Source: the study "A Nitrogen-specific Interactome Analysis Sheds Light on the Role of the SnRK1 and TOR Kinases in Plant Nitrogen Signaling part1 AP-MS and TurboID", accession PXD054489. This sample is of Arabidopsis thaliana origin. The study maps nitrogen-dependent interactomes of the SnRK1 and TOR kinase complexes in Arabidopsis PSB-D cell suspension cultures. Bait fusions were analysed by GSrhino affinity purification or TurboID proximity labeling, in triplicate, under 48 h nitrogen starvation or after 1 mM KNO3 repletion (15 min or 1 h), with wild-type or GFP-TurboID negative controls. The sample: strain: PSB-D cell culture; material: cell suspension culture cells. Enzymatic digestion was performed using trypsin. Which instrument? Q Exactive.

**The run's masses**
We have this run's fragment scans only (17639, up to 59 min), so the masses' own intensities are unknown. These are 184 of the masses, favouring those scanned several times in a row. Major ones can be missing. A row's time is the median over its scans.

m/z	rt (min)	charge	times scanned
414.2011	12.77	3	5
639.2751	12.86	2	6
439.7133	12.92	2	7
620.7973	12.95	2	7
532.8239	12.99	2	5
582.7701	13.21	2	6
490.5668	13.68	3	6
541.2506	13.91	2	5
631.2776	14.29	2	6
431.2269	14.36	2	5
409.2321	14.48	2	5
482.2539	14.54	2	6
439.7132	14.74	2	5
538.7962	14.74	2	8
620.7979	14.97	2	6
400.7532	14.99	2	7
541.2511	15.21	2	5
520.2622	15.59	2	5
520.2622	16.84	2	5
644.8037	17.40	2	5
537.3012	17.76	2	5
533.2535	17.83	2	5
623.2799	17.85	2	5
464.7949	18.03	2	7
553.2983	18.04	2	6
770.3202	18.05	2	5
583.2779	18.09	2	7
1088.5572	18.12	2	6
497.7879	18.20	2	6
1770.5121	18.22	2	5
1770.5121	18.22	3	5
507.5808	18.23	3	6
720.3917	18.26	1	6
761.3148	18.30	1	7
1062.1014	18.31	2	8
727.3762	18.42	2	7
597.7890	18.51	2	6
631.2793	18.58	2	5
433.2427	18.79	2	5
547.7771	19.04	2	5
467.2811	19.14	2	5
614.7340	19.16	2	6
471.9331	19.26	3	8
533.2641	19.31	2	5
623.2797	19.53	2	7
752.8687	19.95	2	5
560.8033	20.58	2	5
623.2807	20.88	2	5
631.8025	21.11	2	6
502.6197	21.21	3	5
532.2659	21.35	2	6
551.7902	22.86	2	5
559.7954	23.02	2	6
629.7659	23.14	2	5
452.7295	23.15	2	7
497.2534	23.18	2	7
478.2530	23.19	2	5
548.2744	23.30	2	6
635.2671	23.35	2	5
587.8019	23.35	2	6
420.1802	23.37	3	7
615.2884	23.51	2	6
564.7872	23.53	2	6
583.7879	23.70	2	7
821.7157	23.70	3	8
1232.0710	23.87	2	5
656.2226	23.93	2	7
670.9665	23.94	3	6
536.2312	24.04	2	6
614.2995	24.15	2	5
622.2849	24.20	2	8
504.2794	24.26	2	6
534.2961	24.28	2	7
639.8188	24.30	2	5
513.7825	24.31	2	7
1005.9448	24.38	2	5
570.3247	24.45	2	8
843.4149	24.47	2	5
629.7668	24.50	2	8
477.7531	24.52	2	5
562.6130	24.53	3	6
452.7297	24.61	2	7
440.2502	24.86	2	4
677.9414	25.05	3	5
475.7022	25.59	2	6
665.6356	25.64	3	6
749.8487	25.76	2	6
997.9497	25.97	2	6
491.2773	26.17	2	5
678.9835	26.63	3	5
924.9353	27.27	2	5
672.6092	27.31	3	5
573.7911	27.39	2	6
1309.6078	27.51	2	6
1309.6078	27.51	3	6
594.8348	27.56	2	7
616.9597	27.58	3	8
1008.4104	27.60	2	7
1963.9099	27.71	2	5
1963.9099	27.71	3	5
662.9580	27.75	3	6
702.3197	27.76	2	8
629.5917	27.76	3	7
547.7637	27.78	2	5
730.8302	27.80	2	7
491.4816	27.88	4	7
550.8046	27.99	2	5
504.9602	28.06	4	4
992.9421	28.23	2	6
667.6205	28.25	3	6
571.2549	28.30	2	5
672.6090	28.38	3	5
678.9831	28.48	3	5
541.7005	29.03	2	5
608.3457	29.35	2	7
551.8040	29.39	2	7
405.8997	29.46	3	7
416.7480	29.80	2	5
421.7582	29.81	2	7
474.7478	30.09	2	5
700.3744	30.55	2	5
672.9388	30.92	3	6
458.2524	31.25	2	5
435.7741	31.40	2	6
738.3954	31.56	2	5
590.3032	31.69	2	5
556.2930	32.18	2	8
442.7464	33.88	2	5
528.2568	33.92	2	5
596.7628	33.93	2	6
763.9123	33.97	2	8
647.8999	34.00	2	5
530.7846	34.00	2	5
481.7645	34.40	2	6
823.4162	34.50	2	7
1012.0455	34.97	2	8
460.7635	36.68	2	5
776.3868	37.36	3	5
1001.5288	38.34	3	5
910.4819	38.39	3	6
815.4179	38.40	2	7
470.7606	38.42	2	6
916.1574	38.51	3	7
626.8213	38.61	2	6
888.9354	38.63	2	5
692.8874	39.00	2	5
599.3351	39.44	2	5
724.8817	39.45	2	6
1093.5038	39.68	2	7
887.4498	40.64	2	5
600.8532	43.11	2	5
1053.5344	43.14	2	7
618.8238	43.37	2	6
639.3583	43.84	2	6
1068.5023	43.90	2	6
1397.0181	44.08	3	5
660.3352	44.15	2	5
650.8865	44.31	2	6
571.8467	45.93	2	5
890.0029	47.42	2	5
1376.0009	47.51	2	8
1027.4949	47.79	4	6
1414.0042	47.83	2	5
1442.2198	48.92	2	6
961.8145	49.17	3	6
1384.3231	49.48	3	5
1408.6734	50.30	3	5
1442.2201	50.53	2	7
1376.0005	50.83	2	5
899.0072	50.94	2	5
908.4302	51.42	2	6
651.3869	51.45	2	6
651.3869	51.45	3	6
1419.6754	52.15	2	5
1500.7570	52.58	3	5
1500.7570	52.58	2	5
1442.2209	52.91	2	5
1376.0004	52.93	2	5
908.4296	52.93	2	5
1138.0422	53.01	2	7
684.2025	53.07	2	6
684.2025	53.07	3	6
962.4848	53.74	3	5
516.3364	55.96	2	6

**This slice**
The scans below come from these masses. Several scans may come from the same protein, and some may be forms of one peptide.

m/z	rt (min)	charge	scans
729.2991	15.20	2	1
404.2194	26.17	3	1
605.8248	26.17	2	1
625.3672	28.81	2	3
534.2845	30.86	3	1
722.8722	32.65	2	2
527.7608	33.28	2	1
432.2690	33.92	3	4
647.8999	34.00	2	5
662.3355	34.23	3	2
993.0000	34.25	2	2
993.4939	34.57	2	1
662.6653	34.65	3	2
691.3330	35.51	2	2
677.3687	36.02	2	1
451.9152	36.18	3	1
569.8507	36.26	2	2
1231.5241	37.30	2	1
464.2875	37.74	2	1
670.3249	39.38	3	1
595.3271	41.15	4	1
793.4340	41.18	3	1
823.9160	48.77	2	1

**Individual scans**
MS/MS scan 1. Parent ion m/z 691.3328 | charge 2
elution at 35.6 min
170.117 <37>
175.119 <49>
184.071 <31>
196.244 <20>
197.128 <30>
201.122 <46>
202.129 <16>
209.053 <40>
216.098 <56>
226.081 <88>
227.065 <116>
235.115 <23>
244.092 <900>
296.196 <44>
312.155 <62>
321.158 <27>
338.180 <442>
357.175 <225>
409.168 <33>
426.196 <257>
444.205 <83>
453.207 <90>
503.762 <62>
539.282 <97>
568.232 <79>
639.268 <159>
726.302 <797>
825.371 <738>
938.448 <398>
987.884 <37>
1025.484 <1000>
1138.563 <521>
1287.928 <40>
Assigned peaks: 175.119 -> y1; 338.180 -> y2; 453.207 -> y3; 568.232 -> y4; 639.268 -> y5; 726.302 -> y6; 825.371 -> y7; 938.448 -> y8; 1025.484 -> y9; 1138.563 -> y10; 244.092 -> b2; 357.175 -> b3; 444.205 -> b4; 321.158 -> y2-NH3; 226.081 -> b2-H2O; 227.065 -> b2-NH3; 426.196 -> b4-H2O; 539.282 -> b5-H2O; 216.098 -> a2; 201.122 -> int LS
Putative peptide: DQLSLVSADDYR (very high)

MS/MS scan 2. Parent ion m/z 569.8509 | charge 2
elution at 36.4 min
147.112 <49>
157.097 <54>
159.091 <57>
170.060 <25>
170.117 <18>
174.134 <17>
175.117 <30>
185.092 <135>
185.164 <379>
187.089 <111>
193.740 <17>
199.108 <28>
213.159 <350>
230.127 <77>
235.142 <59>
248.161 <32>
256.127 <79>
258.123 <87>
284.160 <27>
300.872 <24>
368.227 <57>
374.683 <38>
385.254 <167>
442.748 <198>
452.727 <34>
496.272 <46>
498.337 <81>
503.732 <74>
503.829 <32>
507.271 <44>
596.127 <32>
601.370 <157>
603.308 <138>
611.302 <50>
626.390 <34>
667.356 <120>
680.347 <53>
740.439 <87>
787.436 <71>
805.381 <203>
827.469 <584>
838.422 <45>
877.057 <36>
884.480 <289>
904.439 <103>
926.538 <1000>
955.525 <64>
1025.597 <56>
Assigned peaks: 175.117 -> y1; 385.254 -> y3; 498.337 -> y4; 626.390 -> y5; 740.439 -> y6; 827.469 -> y7; 926.538 -> y8; 1025.597 -> y9; 213.159 -> b2; 368.227 -> y3-NH3; 496.272 -> b5-NH3; 185.164 -> a2
Putative peptide: IVVSNQLPLR (very high)
Another precursor seems to contribute: SPAPGEPPFIK, 2+, precursor 570.31. Ions: 147.112 -> y1; 185.092 -> b2; 256.127 -> b3; 601.370 -> y5; 787.436 -> y7; 884.480 -> y8; 955.525 -> y9

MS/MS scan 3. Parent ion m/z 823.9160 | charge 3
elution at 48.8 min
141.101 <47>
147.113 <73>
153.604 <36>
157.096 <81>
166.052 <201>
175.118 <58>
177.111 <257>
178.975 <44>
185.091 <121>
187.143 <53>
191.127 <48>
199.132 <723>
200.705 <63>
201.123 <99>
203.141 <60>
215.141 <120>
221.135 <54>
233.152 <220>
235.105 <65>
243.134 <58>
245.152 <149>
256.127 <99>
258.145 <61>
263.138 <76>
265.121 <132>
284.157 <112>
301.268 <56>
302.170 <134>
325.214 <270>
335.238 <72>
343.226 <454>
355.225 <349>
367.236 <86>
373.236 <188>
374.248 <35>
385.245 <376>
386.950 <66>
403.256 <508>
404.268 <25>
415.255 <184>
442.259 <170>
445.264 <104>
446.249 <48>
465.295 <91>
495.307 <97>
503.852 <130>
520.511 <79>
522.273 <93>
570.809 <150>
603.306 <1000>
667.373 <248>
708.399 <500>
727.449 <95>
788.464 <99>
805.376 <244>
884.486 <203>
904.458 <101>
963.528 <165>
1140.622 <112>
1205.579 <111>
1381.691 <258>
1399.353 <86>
Assigned peaks: no ion series assigned
Putative peptide: none found

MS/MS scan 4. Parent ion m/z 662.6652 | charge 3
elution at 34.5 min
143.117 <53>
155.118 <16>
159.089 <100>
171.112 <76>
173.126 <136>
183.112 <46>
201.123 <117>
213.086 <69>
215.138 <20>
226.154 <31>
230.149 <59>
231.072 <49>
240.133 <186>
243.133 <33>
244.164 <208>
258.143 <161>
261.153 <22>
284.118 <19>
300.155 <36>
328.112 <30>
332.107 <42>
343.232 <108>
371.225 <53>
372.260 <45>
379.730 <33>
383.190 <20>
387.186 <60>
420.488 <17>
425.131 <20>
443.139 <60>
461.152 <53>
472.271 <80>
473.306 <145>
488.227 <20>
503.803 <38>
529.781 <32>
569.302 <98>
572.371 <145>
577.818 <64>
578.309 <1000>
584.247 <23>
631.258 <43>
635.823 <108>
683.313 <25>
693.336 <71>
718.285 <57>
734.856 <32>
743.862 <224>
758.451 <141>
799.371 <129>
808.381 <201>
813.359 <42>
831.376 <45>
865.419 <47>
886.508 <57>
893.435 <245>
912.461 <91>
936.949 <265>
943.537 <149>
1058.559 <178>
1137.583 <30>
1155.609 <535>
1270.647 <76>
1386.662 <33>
Assigned peaks: 244.164 -> y2; 372.260 -> y3; 473.306 -> y4; 572.371 -> y5; 758.451 -> y6; 379.730 -> y6++; 886.508 -> y8; 943.537 -> y9; 472.271 -> y9++; 1058.559 -> y10; 529.781 -> y10++; 1155.609 -> y11; 578.309 -> y11++; 1270.647 -> y12; 635.823 -> y12++; 693.336 -> y13++; 743.862 -> y14++; 808.381 -> y15++; 893.435 -> y17++; 936.949 -> y18++; 201.123 -> b2; 258.143 -> b3; 371.225 -> b4; 831.376 -> b8; 226.154 -> y2-H2O; 569.302 -> y11-H2O++; 734.856 -> y14-H2O++; 799.371 -> y15-H2O++; 183.112 -> b2-H2O; 240.133 -> b3-H2O; 813.359 -> b8-H2O; 173.126 -> a2; 230.149 -> a3; 343.232 -> a4; 143.117 -> int GL-CO; 171.112 -> int GL; 213.086 -> int DP; 215.138 -> int LE-CO; 243.133 -> int LE; 300.155 -> int GLE; 328.112 -> int DDP; 332.107 -> int TDD; 387.186 -> int SGLE; 443.139 -> int DDPN[+0.9840]; 461.152 -> int ETDD; 584.247 -> int PN[+0.9840]GGAW; 159.089 -> Imm-W
Putative peptide: LSGLETDDPN[+0.9840]GGAWVTKPK (very high)

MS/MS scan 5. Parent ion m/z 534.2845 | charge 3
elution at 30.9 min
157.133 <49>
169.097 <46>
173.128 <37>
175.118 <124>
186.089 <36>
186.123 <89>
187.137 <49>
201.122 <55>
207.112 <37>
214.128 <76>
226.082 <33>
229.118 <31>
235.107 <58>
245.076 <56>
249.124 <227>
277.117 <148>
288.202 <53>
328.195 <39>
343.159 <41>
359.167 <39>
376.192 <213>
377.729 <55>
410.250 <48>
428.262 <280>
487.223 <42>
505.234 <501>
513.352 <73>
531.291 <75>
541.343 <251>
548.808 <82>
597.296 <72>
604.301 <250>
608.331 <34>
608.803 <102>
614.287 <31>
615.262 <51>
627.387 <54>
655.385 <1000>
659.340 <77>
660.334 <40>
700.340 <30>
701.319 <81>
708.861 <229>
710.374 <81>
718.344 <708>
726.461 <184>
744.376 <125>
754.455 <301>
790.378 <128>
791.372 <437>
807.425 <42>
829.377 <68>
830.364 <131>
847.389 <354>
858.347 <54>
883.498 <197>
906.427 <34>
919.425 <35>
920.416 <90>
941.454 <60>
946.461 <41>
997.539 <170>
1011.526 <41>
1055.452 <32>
Assigned peaks: 175.118 -> y1; 376.192 -> y3; 505.234 -> y4; 604.301 -> y5; 718.344 -> y6; 847.389 -> y7; 946.461 -> y8; 428.262 -> b4; 541.343 -> b5; 655.385 -> b6; 328.195 -> b6++; 754.455 -> b7; 377.729 -> b7++; 883.498 -> b8; 997.539 -> b9; 548.808 -> b10++; 359.167 -> y3-NH3; 487.223 -> y4-H2O; 700.340 -> y6-H2O; 701.319 -> y6-NH3; 829.377 -> y7-H2O; 830.364 -> y7-NH3; 410.250 -> b4-H2O; 513.352 -> a5; 627.387 -> a6; 726.461 -> a7; 173.128 -> int SI-CO; 201.122 -> int SI; 229.118 -> int VE; 343.159 -> int NVE
Putative peptide: RLASINVENVESNR (very high)

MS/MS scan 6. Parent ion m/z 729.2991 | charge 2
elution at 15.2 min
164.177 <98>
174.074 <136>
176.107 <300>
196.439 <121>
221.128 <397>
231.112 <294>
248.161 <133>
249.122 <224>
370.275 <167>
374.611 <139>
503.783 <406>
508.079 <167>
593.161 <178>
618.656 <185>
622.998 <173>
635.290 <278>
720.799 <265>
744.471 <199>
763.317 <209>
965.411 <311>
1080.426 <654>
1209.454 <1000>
Assigned peaks: 248.161 -> y2; 635.290 -> y5; 965.411 -> y8; 1080.426 -> y9; 1209.454 -> y10; 249.122 -> b2; 231.112 -> b2-H2O; 221.128 -> a2; 720.799 -> parent-NH3++
Putative peptide: FTEDNSEEEETK (high)

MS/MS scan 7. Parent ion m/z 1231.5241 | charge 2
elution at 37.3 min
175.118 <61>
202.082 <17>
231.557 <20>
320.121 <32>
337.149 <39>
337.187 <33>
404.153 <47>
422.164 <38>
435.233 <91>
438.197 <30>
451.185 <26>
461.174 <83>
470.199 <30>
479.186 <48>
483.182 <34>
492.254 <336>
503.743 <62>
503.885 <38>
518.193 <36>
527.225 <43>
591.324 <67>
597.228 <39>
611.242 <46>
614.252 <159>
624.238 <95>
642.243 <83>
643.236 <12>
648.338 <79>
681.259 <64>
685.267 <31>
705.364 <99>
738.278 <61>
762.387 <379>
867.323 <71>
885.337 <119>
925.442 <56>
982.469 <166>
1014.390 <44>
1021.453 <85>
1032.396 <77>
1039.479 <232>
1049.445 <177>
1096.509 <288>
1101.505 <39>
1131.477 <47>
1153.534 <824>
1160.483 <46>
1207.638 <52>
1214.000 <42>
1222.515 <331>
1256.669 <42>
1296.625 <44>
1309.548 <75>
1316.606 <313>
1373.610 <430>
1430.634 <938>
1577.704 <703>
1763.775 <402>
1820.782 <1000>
Assigned peaks: 175.118 -> y1; 435.233 -> y3; 492.254 -> y4; 591.324 -> y5; 648.338 -> y6; 705.364 -> y7; 762.387 -> y8; 925.442 -> y9; 982.469 -> y10; 1039.479 -> y11; 1096.509 -> y12; 1153.534 -> y13; 1316.606 -> y14; 1373.610 -> y15; 1430.634 -> y16; 1577.704 -> y17; 1763.775 -> y19; 1820.782 -> y20; 1049.445 -> y23++; 202.082 -> b3; 422.164 -> b5; 479.186 -> b6; 642.243 -> b7; 885.337 -> b10; 1032.396 -> b11; 404.153 -> b5-H2O; 461.174 -> b6-H2O; 624.238 -> b7-H2O; 681.259 -> b8-H2O; 738.278 -> b9-H2O; 867.323 -> b10-H2O; 1014.390 -> b11-H2O; 614.252 -> a7; 1222.515 -> parent-H2O++
Putative peptide: SGGYGGYGGEFGGYGGGGYGGGVGPYR (very high)

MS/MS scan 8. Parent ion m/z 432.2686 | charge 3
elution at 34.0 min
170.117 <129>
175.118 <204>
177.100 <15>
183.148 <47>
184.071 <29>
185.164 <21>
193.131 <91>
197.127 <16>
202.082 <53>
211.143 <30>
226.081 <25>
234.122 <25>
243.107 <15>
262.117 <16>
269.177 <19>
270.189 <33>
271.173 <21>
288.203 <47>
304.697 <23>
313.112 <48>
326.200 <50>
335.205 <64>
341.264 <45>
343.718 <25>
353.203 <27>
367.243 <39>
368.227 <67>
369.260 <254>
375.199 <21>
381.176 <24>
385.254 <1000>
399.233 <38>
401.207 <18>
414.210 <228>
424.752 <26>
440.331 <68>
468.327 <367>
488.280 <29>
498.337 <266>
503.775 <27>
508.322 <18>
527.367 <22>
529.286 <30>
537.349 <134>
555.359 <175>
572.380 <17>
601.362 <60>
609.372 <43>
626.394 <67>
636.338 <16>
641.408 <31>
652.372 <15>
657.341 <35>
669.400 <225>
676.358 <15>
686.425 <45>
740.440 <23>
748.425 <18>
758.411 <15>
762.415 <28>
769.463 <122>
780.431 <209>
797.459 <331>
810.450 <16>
Against scan 2, the neutral mass is about 156.10 Da heavier. The peaks in common include that scan's y1, y3, y4, y5 and y6. Moved by the same mass: that scan's b2 to 369.260 (b3 here).
Assigned peaks: 175.118 -> y1; 288.203 -> y2; 385.254 -> y3; 193.131 -> y3++; 498.337 -> y4; 626.394 -> y5; 740.440 -> y6; 270.189 -> b2; 369.260 -> b3; 468.327 -> b4; 555.359 -> b5; 669.400 -> b6; 335.205 -> b6++; 797.459 -> b7; 399.233 -> b7++; 271.173 -> y2-NH3; 367.243 -> y3-H2O; 368.227 -> y3-NH3; 609.372 -> y5-NH3; 810.450 -> y7-NH3; 537.349 -> b5-H2O; 269.177 -> b5-H2O++; 652.372 -> b6-NH3; 326.200 -> b6-H2O++; 780.431 -> b7-NH3; 341.264 -> a3; 440.331 -> a4; 527.367 -> a5; 641.408 -> a6; 769.463 -> a7; 183.148 -> int LP-CO; 184.071 -> int SN-H2O; 202.082 -> int SN; 211.143 -> int LP; 243.107 -> int NQ
Putative peptide: RIVVSNQLPLR (very high)

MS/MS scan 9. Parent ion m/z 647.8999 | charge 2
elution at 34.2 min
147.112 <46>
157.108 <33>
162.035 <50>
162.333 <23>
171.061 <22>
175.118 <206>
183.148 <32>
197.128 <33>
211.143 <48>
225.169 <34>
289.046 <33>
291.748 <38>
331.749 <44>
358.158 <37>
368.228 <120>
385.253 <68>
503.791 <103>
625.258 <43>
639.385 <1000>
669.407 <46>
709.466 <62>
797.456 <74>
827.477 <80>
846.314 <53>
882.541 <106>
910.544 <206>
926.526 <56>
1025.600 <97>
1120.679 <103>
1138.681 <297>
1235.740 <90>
Same neutral mass as scan 8, at another charge and at about the same time. Recurring here: scan 8's b6, b7, y1 and y3.
Assigned peaks: 175.118 -> y1; 385.253 -> y3; 827.477 -> y7; 926.526 -> y8; 1025.600 -> y9; 1138.681 -> y10; 669.407 -> b6; 797.456 -> b7; 910.544 -> b8; 1120.679 -> b10; 157.108 -> y1-H2O; 368.228 -> y3-NH3; 882.541 -> a8; 639.385 -> parent-NH3++; 183.148 -> int LP-CO; 211.143 -> int LP
Putative peptide: RIVVSNQLPLR (very high)

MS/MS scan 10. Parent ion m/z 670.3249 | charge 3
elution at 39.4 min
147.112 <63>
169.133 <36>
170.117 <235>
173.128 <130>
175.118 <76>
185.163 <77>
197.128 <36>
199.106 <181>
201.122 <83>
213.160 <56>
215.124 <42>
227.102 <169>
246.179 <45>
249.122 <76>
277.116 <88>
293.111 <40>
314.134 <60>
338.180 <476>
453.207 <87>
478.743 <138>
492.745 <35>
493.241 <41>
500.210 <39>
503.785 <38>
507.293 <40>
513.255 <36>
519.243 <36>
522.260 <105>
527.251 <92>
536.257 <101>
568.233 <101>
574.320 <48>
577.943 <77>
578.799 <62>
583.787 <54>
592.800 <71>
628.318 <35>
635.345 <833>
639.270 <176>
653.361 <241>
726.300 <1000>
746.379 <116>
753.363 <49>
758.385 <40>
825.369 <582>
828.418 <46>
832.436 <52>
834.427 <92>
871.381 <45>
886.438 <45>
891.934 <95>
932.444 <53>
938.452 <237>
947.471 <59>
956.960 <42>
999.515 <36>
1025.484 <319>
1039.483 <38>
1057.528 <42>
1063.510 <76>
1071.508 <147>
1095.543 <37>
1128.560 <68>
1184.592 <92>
Compared with scan 1, this peptide measures about 627.30 Da heavier. Recurring here: that scan's y2, y3, y4, y5, y6, y7, y8 and y9. Shifted by that mass: scan 1's b2 to 871.381 (b7 here), b4 to 1071.508 (b9 here).
Assigned peaks: 175.118 -> y1; 338.180 -> y2; 453.207 -> y3; 568.233 -> y4; 639.270 -> y5; 726.300 -> y6; 825.369 -> y7; 938.452 -> y8; 1025.484 -> y9; 891.934 -> y15++; 227.102 -> b2; 314.134 -> b3; 500.210 -> b4; 871.381 -> b7; 492.745 -> b8++; 1071.508 -> b9; 536.257 -> b9++; 1184.592 -> b10; 592.800 -> b10++; 746.379 -> y13-H2O++; 527.251 -> b9-H2O++; 583.787 -> b10-H2O++; 199.106 -> a2; 173.128 -> int LS-CO; 185.163 -> int LV-CO; 201.122 -> int LS; 213.160 -> int LV
Putative peptide: PESWKDQLSLVSADDYR (very high)

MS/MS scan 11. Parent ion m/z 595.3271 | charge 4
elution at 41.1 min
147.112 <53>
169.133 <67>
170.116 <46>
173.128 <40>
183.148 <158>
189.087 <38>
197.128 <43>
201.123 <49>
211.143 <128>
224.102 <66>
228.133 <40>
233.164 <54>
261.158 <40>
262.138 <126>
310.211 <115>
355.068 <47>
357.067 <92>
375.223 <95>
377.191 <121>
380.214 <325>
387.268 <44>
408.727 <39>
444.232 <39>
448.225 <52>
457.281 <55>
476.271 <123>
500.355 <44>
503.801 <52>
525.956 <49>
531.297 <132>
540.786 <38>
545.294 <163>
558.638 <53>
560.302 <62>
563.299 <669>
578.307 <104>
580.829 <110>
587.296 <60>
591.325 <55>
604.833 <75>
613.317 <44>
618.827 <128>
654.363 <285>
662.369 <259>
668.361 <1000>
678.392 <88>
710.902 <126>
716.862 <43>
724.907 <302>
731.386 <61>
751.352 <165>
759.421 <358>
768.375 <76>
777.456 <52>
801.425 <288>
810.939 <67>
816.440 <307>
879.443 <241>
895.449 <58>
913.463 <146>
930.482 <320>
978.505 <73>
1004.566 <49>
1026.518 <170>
Assigned peaks: 147.112 -> y1; 262.138 -> y2; 375.223 -> y3; 476.271 -> y4; 563.299 -> y5; 662.369 -> y6; 759.421 -> y7; 380.214 -> y7++; 816.440 -> y8; 408.727 -> y8++; 930.482 -> y9; 377.191 -> b3; 751.352 -> b7; 879.443 -> b8; 545.294 -> b10++; 668.361 -> b12++; 724.907 -> b13++; 913.463 -> y9-NH3; 801.425 -> b15-H2O++; 169.133 -> int PV-CO; 183.148 -> int PI-CO; 189.087 -> int ST; 197.128 -> int PV; 211.143 -> int PI; 228.133 -> int IN; 233.164 -> int FI-CO; 261.158 -> int FI; 310.211 -> int PIV; 457.281 -> int PIVF; 613.317 -> int PVSTLD
Putative peptide: YGRPGGYKPIVFINGPVSTLDK (very high)

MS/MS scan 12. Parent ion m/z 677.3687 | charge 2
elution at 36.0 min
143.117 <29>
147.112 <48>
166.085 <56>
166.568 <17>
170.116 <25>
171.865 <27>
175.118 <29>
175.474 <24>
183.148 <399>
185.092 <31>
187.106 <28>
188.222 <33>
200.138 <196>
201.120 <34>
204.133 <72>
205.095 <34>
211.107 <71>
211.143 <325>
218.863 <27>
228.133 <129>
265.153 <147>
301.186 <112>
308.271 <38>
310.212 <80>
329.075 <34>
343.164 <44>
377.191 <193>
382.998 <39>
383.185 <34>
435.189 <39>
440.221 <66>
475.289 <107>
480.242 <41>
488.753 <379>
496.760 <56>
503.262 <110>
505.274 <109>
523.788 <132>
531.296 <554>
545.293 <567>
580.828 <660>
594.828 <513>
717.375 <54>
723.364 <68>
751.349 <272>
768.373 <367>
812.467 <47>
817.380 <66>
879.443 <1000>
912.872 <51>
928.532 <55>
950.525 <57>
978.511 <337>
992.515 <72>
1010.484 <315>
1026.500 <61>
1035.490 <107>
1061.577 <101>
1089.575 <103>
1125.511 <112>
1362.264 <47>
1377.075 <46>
Against scan 11, this peptide measures about 1024.56 Da lighter. Shared peaks include scan 11's b3, b7, b8 and b10++.
Assigned peaks: 166.085 -> y1; 265.153 -> y2; 475.289 -> y4; 377.191 -> b3; 751.349 -> b7; 879.443 -> b8; 440.221 -> b8++; 488.753 -> b9++; 1089.575 -> b10; 545.293 -> b10++; 594.828 -> b11++; 480.242 -> b9-NH3++; 1061.577 -> a10; 310.212 -> int PIV; 503.262 -> int PGGYK
Putative peptide: YGRPGGYKPIVF (very high)

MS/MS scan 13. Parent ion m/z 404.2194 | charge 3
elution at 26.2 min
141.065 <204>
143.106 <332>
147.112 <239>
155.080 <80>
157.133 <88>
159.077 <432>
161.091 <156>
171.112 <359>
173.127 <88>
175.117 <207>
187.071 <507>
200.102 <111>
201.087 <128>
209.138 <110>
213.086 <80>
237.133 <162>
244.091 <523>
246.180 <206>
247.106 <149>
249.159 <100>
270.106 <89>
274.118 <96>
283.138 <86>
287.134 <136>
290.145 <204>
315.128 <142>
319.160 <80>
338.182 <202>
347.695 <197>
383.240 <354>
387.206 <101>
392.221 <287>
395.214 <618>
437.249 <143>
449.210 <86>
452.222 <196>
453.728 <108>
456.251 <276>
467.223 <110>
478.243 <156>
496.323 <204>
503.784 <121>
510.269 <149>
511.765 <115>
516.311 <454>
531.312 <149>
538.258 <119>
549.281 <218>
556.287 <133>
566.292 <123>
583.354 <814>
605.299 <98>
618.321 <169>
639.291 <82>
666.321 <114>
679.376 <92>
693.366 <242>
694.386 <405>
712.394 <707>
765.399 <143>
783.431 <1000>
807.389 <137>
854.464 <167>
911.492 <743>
Assigned peaks: 147.112 -> y1; 246.180 -> y2; 383.240 -> y3; 496.323 -> y4; 583.354 -> y5; 712.394 -> y6; 783.431 -> y7; 392.221 -> y7++; 854.464 -> y8; 911.492 -> y9; 456.251 -> y9++; 549.281 -> y11++; 171.112 -> b2; 694.386 -> y6-H2O; 347.695 -> y6-H2O++; 511.765 -> y10-H2O++; 159.077 -> int GE-CO; 187.071 -> int GE; 200.102 -> int GAA; 201.087 -> int AE; 209.138 -> int HV-CO; 237.133 -> int HV; 244.091 -> int GEG; 315.128 -> int GEGA; 338.182 -> int SLH; 437.249 -> int SLHV; 467.223 -> int ESLH
Putative peptide: LGEGAAESLHVK (very high)

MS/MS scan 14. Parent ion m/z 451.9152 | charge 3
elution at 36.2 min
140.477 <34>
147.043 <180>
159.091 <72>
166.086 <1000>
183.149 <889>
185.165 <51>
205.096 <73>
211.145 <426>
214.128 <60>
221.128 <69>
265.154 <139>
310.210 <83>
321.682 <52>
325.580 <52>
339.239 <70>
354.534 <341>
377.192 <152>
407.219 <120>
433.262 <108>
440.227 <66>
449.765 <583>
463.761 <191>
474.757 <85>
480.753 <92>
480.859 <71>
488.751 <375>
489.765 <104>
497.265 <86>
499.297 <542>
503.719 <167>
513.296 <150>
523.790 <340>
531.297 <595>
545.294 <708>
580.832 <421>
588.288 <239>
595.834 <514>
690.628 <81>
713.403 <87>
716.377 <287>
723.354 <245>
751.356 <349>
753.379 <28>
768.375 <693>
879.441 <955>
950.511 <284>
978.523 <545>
Same neutral mass as scan 12, at another charge and at about the same time. Recurring here: that scan's b3, b7, b8, b8++, b9++, b10++, y1 and y2.
Assigned peaks: 166.086 -> y1; 265.154 -> y2; 595.834 -> y11++; 377.192 -> b3; 588.288 -> b6; 751.356 -> b7; 879.441 -> b8; 440.227 -> b8++; 488.751 -> b9++; 545.294 -> b10++; 723.354 -> a7; 310.210 -> int PIV; 339.239 -> int KPI
Putative peptide: YGRPGGYKPIVF (very high)

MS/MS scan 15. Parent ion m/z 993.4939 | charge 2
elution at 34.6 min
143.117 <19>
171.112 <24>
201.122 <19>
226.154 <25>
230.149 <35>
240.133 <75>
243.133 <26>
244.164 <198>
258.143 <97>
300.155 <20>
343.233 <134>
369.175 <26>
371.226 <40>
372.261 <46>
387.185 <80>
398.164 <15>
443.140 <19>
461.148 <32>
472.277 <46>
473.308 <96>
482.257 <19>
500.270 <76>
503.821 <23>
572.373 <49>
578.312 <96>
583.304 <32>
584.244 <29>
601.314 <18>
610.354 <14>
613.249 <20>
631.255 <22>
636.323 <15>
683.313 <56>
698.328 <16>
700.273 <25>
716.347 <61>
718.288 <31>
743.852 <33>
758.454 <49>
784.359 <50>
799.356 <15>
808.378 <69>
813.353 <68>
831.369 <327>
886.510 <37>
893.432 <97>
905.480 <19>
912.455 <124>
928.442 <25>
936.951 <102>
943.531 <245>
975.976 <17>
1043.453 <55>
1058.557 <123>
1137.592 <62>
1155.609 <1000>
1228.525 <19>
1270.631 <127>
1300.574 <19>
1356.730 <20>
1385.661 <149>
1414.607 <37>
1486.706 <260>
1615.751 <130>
The same neutral mass as scan 4, at another charge and at about the same time. Recurring here: that scan's y10, y11, y11++, y12, y14++, y15++, y17++ and y18++.
Assigned peaks: 244.164 -> y2; 372.261 -> y3; 473.308 -> y4; 572.373 -> y5; 758.454 -> y6; 886.510 -> y8; 943.531 -> y9; 1058.557 -> y10; 1155.609 -> y11; 578.312 -> y11++; 1270.631 -> y12; 1385.661 -> y13; 1486.706 -> y14; 743.852 -> y14++; 1615.751 -> y15; 808.378 -> y15++; 893.432 -> y17++; 936.951 -> y18++; 201.122 -> b2; 258.143 -> b3; 371.226 -> b4; 500.270 -> b5; 601.314 -> b6; 716.347 -> b7; 831.369 -> b8; 1043.453 -> b10; 1228.525 -> b13; 1414.607 -> b14; 226.154 -> y2-H2O; 1137.592 -> y11-H2O; 928.442 -> y18-NH3++; 240.133 -> b3-H2O; 482.257 -> b5-H2O; 583.304 -> b6-H2O; 698.328 -> b7-H2O; 813.353 -> b8-H2O; 230.149 -> a3; 343.233 -> a4; 472.277 -> a5; 143.117 -> int GL-CO; 171.112 -> int GL; 243.133 -> int LE; 300.155 -> int GLE; 387.185 -> int SGLE; 398.164 -> int PN[+0.9840]GGA; 443.140 -> int DDPN[+0.9840]; 461.148 -> int ETDD; 584.244 -> int PN[+0.9840]GGAW
Putative peptide: LSGLETDDPN[+0.9840]GGAWVTKPK (very high)

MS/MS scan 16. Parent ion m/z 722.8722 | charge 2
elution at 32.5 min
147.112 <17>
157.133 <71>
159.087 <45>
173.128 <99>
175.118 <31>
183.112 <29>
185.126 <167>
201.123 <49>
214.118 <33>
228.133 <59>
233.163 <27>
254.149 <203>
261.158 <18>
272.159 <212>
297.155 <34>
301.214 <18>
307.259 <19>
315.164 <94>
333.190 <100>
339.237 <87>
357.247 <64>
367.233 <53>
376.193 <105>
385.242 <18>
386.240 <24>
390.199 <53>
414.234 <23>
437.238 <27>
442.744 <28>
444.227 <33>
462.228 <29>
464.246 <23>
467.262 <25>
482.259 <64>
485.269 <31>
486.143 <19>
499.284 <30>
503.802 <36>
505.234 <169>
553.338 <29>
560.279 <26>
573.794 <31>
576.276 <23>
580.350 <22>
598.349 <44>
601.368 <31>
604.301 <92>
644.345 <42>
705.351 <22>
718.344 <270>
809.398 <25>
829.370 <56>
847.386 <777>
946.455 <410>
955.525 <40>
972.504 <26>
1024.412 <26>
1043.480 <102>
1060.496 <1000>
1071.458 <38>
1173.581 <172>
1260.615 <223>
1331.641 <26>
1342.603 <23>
Against scan 5, the neutral mass is about 156.10 Da lighter. The peaks in common include scan 5's y1, y3, y4, y5, y6, y7 and y8. Moved by the same mass: that scan's b4 to 272.159 (b3 here), b5 to 385.242 (b4 here), b6 to 499.284 (b5 here), b7 to 598.349 (b6 here).
Assigned peaks: 175.118 -> y1; 376.193 -> y3; 505.234 -> y4; 604.301 -> y5; 718.344 -> y6; 847.386 -> y7; 946.455 -> y8; 1060.496 -> y9; 1173.581 -> y10; 1260.615 -> y11; 1331.641 -> y12; 185.126 -> b2; 272.159 -> b3; 385.242 -> b4; 499.284 -> b5; 598.349 -> b6; 829.370 -> y7-H2O; 254.149 -> b3-H2O; 367.233 -> b4-H2O; 482.259 -> b5-NH3; 157.133 -> a2; 357.247 -> a4; 173.128 -> int SI-CO; 183.112 -> int SI-H2O; 201.123 -> int SI; 214.118 -> int NV; 228.133 -> int IN; 297.155 -> int SIN-H2O; 315.164 -> int SIN; 414.234 -> int SINV
Putative peptide: LASINVENVESNR (very high)

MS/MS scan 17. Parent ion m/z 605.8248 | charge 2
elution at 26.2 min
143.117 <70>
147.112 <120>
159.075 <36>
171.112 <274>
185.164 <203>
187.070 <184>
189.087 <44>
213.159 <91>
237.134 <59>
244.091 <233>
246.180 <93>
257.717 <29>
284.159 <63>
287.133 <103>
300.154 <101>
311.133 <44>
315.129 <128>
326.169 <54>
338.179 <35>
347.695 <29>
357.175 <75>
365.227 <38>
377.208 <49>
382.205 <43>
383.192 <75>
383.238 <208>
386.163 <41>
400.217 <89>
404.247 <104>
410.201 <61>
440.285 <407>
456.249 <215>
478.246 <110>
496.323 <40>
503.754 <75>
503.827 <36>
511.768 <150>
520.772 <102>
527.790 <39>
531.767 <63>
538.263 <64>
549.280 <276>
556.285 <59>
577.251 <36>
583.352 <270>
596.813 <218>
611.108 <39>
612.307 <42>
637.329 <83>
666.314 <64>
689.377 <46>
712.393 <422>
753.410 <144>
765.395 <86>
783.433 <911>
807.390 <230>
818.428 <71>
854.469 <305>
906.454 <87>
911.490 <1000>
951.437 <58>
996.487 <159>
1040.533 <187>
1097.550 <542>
The same neutral mass as scan 13, in a different charge state and at about the same time. Recurring here: that scan's y4, y5, y6, y7, y8, y9, y9++ and y11++.
Assigned peaks: 147.112 -> y1; 246.180 -> y2; 383.238 -> y3; 496.323 -> y4; 583.352 -> y5; 712.393 -> y6; 783.433 -> y7; 854.469 -> y8; 911.490 -> y9; 456.249 -> y9++; 1040.533 -> y10; 520.772 -> y10++; 1097.550 -> y11; 549.280 -> y11++; 171.112 -> b2; 300.154 -> b3; 357.175 -> b4; 365.227 -> y3-H2O; 347.695 -> y6-H2O++; 511.768 -> y10-H2O++; 410.201 -> b5-H2O; 143.117 -> a2; 596.813 -> parent-H2O++; 159.075 -> int GE-CO; 187.070 -> int GE; 237.134 -> int HV; 244.091 -> int GEG; 315.129 -> int GEGA; 338.179 -> int SLH
Putative peptide: LGEGAAESLHVK (very high)

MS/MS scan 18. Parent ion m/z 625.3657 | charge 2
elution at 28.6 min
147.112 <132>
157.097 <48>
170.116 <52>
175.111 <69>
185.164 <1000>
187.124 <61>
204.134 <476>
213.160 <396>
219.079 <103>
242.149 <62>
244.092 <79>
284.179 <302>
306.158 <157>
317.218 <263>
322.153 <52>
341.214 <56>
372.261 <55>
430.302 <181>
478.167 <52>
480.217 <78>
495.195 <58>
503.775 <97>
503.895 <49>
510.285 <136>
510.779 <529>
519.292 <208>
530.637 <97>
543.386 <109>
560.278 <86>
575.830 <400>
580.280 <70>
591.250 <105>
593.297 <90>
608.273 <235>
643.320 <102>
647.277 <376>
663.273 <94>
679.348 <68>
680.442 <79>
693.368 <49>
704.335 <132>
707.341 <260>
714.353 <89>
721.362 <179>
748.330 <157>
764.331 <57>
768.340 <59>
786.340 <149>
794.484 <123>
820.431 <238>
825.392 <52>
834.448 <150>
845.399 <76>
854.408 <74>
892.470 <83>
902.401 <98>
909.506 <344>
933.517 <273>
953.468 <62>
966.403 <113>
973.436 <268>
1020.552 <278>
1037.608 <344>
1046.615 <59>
Assigned peaks: 147.112 -> y1; 204.134 -> y2; 317.218 -> y3; 430.302 -> y4; 543.386 -> y5; 680.442 -> y6; 794.484 -> y7; 909.506 -> y8; 519.292 -> y9++; 575.830 -> y10++; 213.160 -> b2; 341.214 -> b3; 707.341 -> b6; 820.431 -> b7; 933.517 -> b8; 1046.615 -> b9; 1020.552 -> y9-NH3; 510.285 -> y9-H2O++; 510.779 -> y9-NH3++; 185.164 -> a2; 679.348 -> a6; 242.149 -> int IQ; 244.092 -> int QD; 480.217 -> int DNHI; 495.195 -> int QDNH
Putative peptide: VIQDNHIIIGK (very high)

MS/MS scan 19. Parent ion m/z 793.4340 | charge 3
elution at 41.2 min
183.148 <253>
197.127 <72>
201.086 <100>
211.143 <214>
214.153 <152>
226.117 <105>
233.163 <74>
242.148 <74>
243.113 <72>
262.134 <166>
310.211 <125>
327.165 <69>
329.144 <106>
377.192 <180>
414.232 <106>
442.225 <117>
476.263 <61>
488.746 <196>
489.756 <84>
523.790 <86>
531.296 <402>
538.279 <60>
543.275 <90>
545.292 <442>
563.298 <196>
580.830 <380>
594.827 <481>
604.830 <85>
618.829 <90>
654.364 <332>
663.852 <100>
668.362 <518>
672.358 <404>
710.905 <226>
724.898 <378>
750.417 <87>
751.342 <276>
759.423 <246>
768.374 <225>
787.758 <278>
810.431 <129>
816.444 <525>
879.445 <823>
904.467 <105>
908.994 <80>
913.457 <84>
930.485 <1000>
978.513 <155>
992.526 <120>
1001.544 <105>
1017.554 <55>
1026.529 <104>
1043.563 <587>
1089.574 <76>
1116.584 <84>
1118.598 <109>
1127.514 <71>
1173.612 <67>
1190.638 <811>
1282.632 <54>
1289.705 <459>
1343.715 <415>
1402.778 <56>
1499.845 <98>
The same neutral mass as scan 11, at another charge and at about the same time. The peaks in common include that scan's b12++, b13++, y2, y4, y5, y7, y8 and y9.
Assigned peaks: 262.134 -> y2; 476.263 -> y4; 563.298 -> y5; 759.423 -> y7; 816.444 -> y8; 930.485 -> y9; 1043.563 -> y10; 1190.638 -> y11; 1289.705 -> y12; 1402.778 -> y13; 1499.845 -> y14; 750.417 -> y14++; 1001.544 -> y19++; 377.192 -> b3; 751.342 -> b7; 879.445 -> b8; 488.746 -> b9++; 1089.574 -> b10; 545.292 -> b10++; 594.827 -> b11++; 668.362 -> b12++; 724.898 -> b13++; 810.431 -> b15++; 1116.584 -> b21++; 913.457 -> y9-NH3; 1026.529 -> y10-NH3; 1173.612 -> y11-NH3; 992.526 -> y19-H2O++; 787.758 -> parent-NH3+++; 183.148 -> int PI-CO; 197.127 -> int PV; 211.143 -> int PI; 310.211 -> int PIV
Putative peptide: YGRPGGYKPIVFINGPVSTLDK (very high)

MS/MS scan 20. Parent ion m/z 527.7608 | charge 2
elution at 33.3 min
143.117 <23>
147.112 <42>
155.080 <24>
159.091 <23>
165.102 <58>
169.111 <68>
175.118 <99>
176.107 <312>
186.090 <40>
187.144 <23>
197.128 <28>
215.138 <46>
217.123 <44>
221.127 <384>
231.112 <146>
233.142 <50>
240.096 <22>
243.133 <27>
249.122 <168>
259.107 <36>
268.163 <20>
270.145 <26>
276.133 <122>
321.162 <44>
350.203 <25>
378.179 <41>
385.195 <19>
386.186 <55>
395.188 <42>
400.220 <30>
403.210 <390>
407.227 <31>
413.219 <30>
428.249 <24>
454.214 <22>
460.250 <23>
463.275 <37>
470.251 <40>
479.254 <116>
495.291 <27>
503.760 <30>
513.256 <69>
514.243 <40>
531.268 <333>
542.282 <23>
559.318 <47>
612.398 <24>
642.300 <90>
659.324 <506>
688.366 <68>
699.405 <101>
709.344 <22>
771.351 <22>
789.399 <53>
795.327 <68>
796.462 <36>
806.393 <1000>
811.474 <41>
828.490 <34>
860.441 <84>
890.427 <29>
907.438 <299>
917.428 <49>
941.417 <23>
Assigned peaks: 175.118 -> y1; 403.210 -> y3; 531.268 -> y4; 659.324 -> y5; 806.393 -> y6; 907.438 -> y7; 249.122 -> b2; 386.186 -> y3-NH3; 513.256 -> y4-H2O; 514.243 -> y4-NH3; 642.300 -> y5-NH3; 395.188 -> y6-NH3++; 231.112 -> b2-H2O; 378.179 -> b3-H2O; 221.127 -> a2; 276.133 -> int FQ
Putative peptide: FTFQQPMR (very high)
Another precursor seems to contribute: GAPGLVVVEGR, 2+, precursor 527.31. Ions: 460.250 -> y4; 495.291 -> b6; 559.318 -> y5; 828.490 -> y8

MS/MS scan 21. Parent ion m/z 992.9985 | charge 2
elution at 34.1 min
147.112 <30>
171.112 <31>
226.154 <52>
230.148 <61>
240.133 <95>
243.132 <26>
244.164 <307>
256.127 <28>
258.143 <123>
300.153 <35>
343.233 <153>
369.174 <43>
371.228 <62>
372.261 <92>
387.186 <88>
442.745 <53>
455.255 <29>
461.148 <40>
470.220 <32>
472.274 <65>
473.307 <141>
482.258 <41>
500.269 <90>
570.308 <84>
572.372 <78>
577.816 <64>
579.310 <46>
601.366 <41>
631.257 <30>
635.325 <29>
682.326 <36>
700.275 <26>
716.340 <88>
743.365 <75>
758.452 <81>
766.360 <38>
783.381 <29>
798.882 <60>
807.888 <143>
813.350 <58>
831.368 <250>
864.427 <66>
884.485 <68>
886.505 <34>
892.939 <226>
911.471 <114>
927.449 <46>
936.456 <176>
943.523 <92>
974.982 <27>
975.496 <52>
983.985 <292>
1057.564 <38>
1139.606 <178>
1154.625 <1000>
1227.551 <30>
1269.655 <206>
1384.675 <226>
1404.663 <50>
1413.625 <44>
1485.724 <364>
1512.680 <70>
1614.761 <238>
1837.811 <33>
Relative to scan 15, the neutral mass is about 0.99 Da lighter. The peaks in common include that scan's b8, y2, y3, y4, y5, y6, y8 and y9. Moved by the same mass, divided by the ion's charge: that scan's b13 to 1227.551, b14 to 1413.625, y10 to 1057.564, y11 to 1154.625, y11++ to 577.816.
Assigned peaks: 147.112 -> y1; 244.164 -> y2; 372.261 -> y3; 473.307 -> y4; 572.372 -> y5; 758.452 -> y6; 886.505 -> y8; 943.523 -> y9; 472.274 -> y9++; 1057.564 -> y10; 1154.625 -> y11; 577.816 -> y11++; 1269.655 -> y12; 635.325 -> y12++; 1384.675 -> y13; 1485.724 -> y14; 743.365 -> y14++; 1614.761 -> y15; 807.888 -> y15++; 864.427 -> y16++; 892.939 -> y17++; 936.456 -> y18++; 258.143 -> b3; 371.228 -> b4; 500.269 -> b5; 716.340 -> b7; 831.368 -> b8; 1227.551 -> b13; 1413.625 -> b14; 1512.680 -> b15; 226.154 -> y2-H2O; 798.882 -> y15-H2O++; 927.449 -> y18-H2O++; 240.133 -> b3-H2O; 482.258 -> b5-H2O; 813.350 -> b8-H2O; 230.148 -> a3; 343.233 -> a4; 983.985 -> parent-H2O++; 171.112 -> int GL; 243.132 -> int LE; 300.153 -> int GLE; 387.186 -> int SGLE; 461.148 -> int ETDD
Putative peptide: LSGLETDDPNGGAWVTKPK (very high)

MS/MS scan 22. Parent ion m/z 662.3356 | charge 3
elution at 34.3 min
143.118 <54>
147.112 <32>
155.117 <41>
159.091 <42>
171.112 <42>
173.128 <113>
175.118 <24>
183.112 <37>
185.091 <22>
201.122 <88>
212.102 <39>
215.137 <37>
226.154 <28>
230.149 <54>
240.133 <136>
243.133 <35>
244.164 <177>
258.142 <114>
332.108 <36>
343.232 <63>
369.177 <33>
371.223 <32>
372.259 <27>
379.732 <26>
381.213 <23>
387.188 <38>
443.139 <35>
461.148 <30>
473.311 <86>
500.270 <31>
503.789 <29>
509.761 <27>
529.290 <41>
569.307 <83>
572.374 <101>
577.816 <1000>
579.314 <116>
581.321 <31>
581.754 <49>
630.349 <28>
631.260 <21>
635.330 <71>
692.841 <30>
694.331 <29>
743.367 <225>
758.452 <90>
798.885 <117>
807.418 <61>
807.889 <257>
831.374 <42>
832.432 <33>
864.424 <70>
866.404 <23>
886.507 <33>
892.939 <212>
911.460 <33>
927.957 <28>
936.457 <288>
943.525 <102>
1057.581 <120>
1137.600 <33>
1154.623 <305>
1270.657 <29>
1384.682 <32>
The same neutral mass as scan 21, at another charge and at about the same time. The peaks in common include that scan's y11++, y12++, y13, y14++, y15++, y16++, y17++ and y18++.
Assigned peaks: 147.112 -> y1; 244.164 -> y2; 372.259 -> y3; 473.311 -> y4; 572.374 -> y5; 758.452 -> y6; 379.732 -> y6++; 886.507 -> y8; 943.525 -> y9; 1057.581 -> y10; 529.290 -> y10++; 1154.623 -> y11; 577.816 -> y11++; 635.330 -> y12++; 1384.682 -> y13; 692.841 -> y13++; 743.367 -> y14++; 807.889 -> y15++; 864.424 -> y16++; 892.939 -> y17++; 936.457 -> y18++; 201.122 -> b2; 258.142 -> b3; 371.223 -> b4; 500.270 -> b5; 831.374 -> b8; 226.154 -> y2-H2O; 1137.600 -> y11-NH3; 569.307 -> y11-NH3++; 798.885 -> y15-H2O++; 183.112 -> b2-H2O; 240.133 -> b3-H2O; 173.128 -> a2; 230.149 -> a3; 343.232 -> a4; 143.118 -> int GL-CO; 171.112 -> int GL; 212.102 -> int PN; 215.137 -> int LE-CO; 243.133 -> int LE; 332.108 -> int TDD; 387.188 -> int SGLE; 461.148 -> int ETDD; 159.091 -> Imm-W
Putative peptide: LSGLETDDPNGGAWVTKPK (very high)

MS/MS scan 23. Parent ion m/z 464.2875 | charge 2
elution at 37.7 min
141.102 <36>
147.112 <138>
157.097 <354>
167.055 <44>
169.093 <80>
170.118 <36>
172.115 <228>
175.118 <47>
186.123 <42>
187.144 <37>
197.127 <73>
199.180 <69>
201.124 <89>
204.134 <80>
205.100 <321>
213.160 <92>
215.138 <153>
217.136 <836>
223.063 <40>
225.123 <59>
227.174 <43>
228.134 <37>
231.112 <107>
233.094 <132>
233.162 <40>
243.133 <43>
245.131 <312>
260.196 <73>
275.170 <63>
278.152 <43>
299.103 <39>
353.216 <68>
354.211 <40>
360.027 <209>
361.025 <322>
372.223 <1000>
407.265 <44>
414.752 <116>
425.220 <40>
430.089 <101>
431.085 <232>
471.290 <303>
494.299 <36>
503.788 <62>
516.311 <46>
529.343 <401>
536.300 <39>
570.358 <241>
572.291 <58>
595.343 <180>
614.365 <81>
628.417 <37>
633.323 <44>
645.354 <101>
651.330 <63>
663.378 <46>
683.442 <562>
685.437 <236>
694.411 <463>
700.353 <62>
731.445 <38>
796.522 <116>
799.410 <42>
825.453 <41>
Assigned peaks: 147.112 -> y1; 204.134 -> y2; 275.170 -> y3; 372.223 -> y4; 471.290 -> y5; 570.358 -> y6; 683.442 -> y7; 796.522 -> y8; 245.131 -> b2; 186.123 -> y2-H2O; 354.211 -> y4-H2O; 217.136 -> a2
Putative peptide: MLLVVPAGK (very high)

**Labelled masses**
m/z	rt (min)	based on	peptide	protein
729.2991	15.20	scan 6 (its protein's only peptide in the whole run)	FTEDNSEEEETK	CSU1 (rests on one peptide)
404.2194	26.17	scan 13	LGEGAAESLHVK	FBA6
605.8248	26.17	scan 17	LGEGAAESLHVK	FBA6
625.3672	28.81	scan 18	VIQDNHIIIGK	RRM domain-containing protein (A0A178UM22)
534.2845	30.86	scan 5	RLASINVENVESNR	FBA6
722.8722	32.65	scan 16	LASINVENVESNR	FBA6
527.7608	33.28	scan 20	FTFQQPMR	a variant or close relative of TPS11
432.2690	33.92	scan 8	RIVVSNQLPLR	TPS11
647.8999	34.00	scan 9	RIVVSNQLPLR	TPS11
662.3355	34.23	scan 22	LSGLETDDPNGGAWVTKPK	TPS11
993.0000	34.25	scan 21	LSGLETDDPNGGAWVTKPK	TPS11
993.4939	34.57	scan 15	LSGLETDDPN[+0.9840]GGAWVTKPK	TPS11
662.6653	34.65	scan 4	LSGLETDDPN[+0.9840]GGAWVTKPK	TPS11
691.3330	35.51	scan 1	DQLSLVSADDYR	TPS11
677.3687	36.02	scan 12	YGRPGGYKPIVF	a variant or close relative of TPS11
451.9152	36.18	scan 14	YGRPGGYKPIVF	a variant or close relative of TPS11
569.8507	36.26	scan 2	IVVSNQLPLR	TPS11
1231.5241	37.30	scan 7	SGGYGGYGGEFGGYGGGGYGGGVGPYR	RRM domain-containing protein (A0A178UM22)
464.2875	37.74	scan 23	MLLVVPAGK	DGR2 (or a close relative)
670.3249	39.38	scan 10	PESWKDQLSLVSADDYR	TPS11
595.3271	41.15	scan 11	YGRPGGYKPIVFINGPVSTLDK	a variant or close relative of TPS11
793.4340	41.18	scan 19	YGRPGGYKPIVFINGPVSTLDK	a variant or close relative of TPS11
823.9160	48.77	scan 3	unassigned	-

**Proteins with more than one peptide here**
- Scans 1, 2, 4, 8, 9, 10, 11, 12, 14, 15, 19, 20, 21 and 22: 8 peptides of Probable alpha,alpha-trehalose-phosphate synthase [UDP-forming] 11 (TPS11, Q9ZV48) or of its close relatives.
- Scans 5, 13, 16 and 17: 3 peptides of Fructose-bisphosphate aldolase 6, cytosolic (FBA6, Q9SJQ9). These scans cover residues 39-52 and 343-354 of its 358 residues.
- Scans 7 and 18: 2 peptides of RRM domain-containing protein (AXX17_At5g38220, A0A178UM22). These scans cover residues 99-109 and 262-288 of its 424 residues.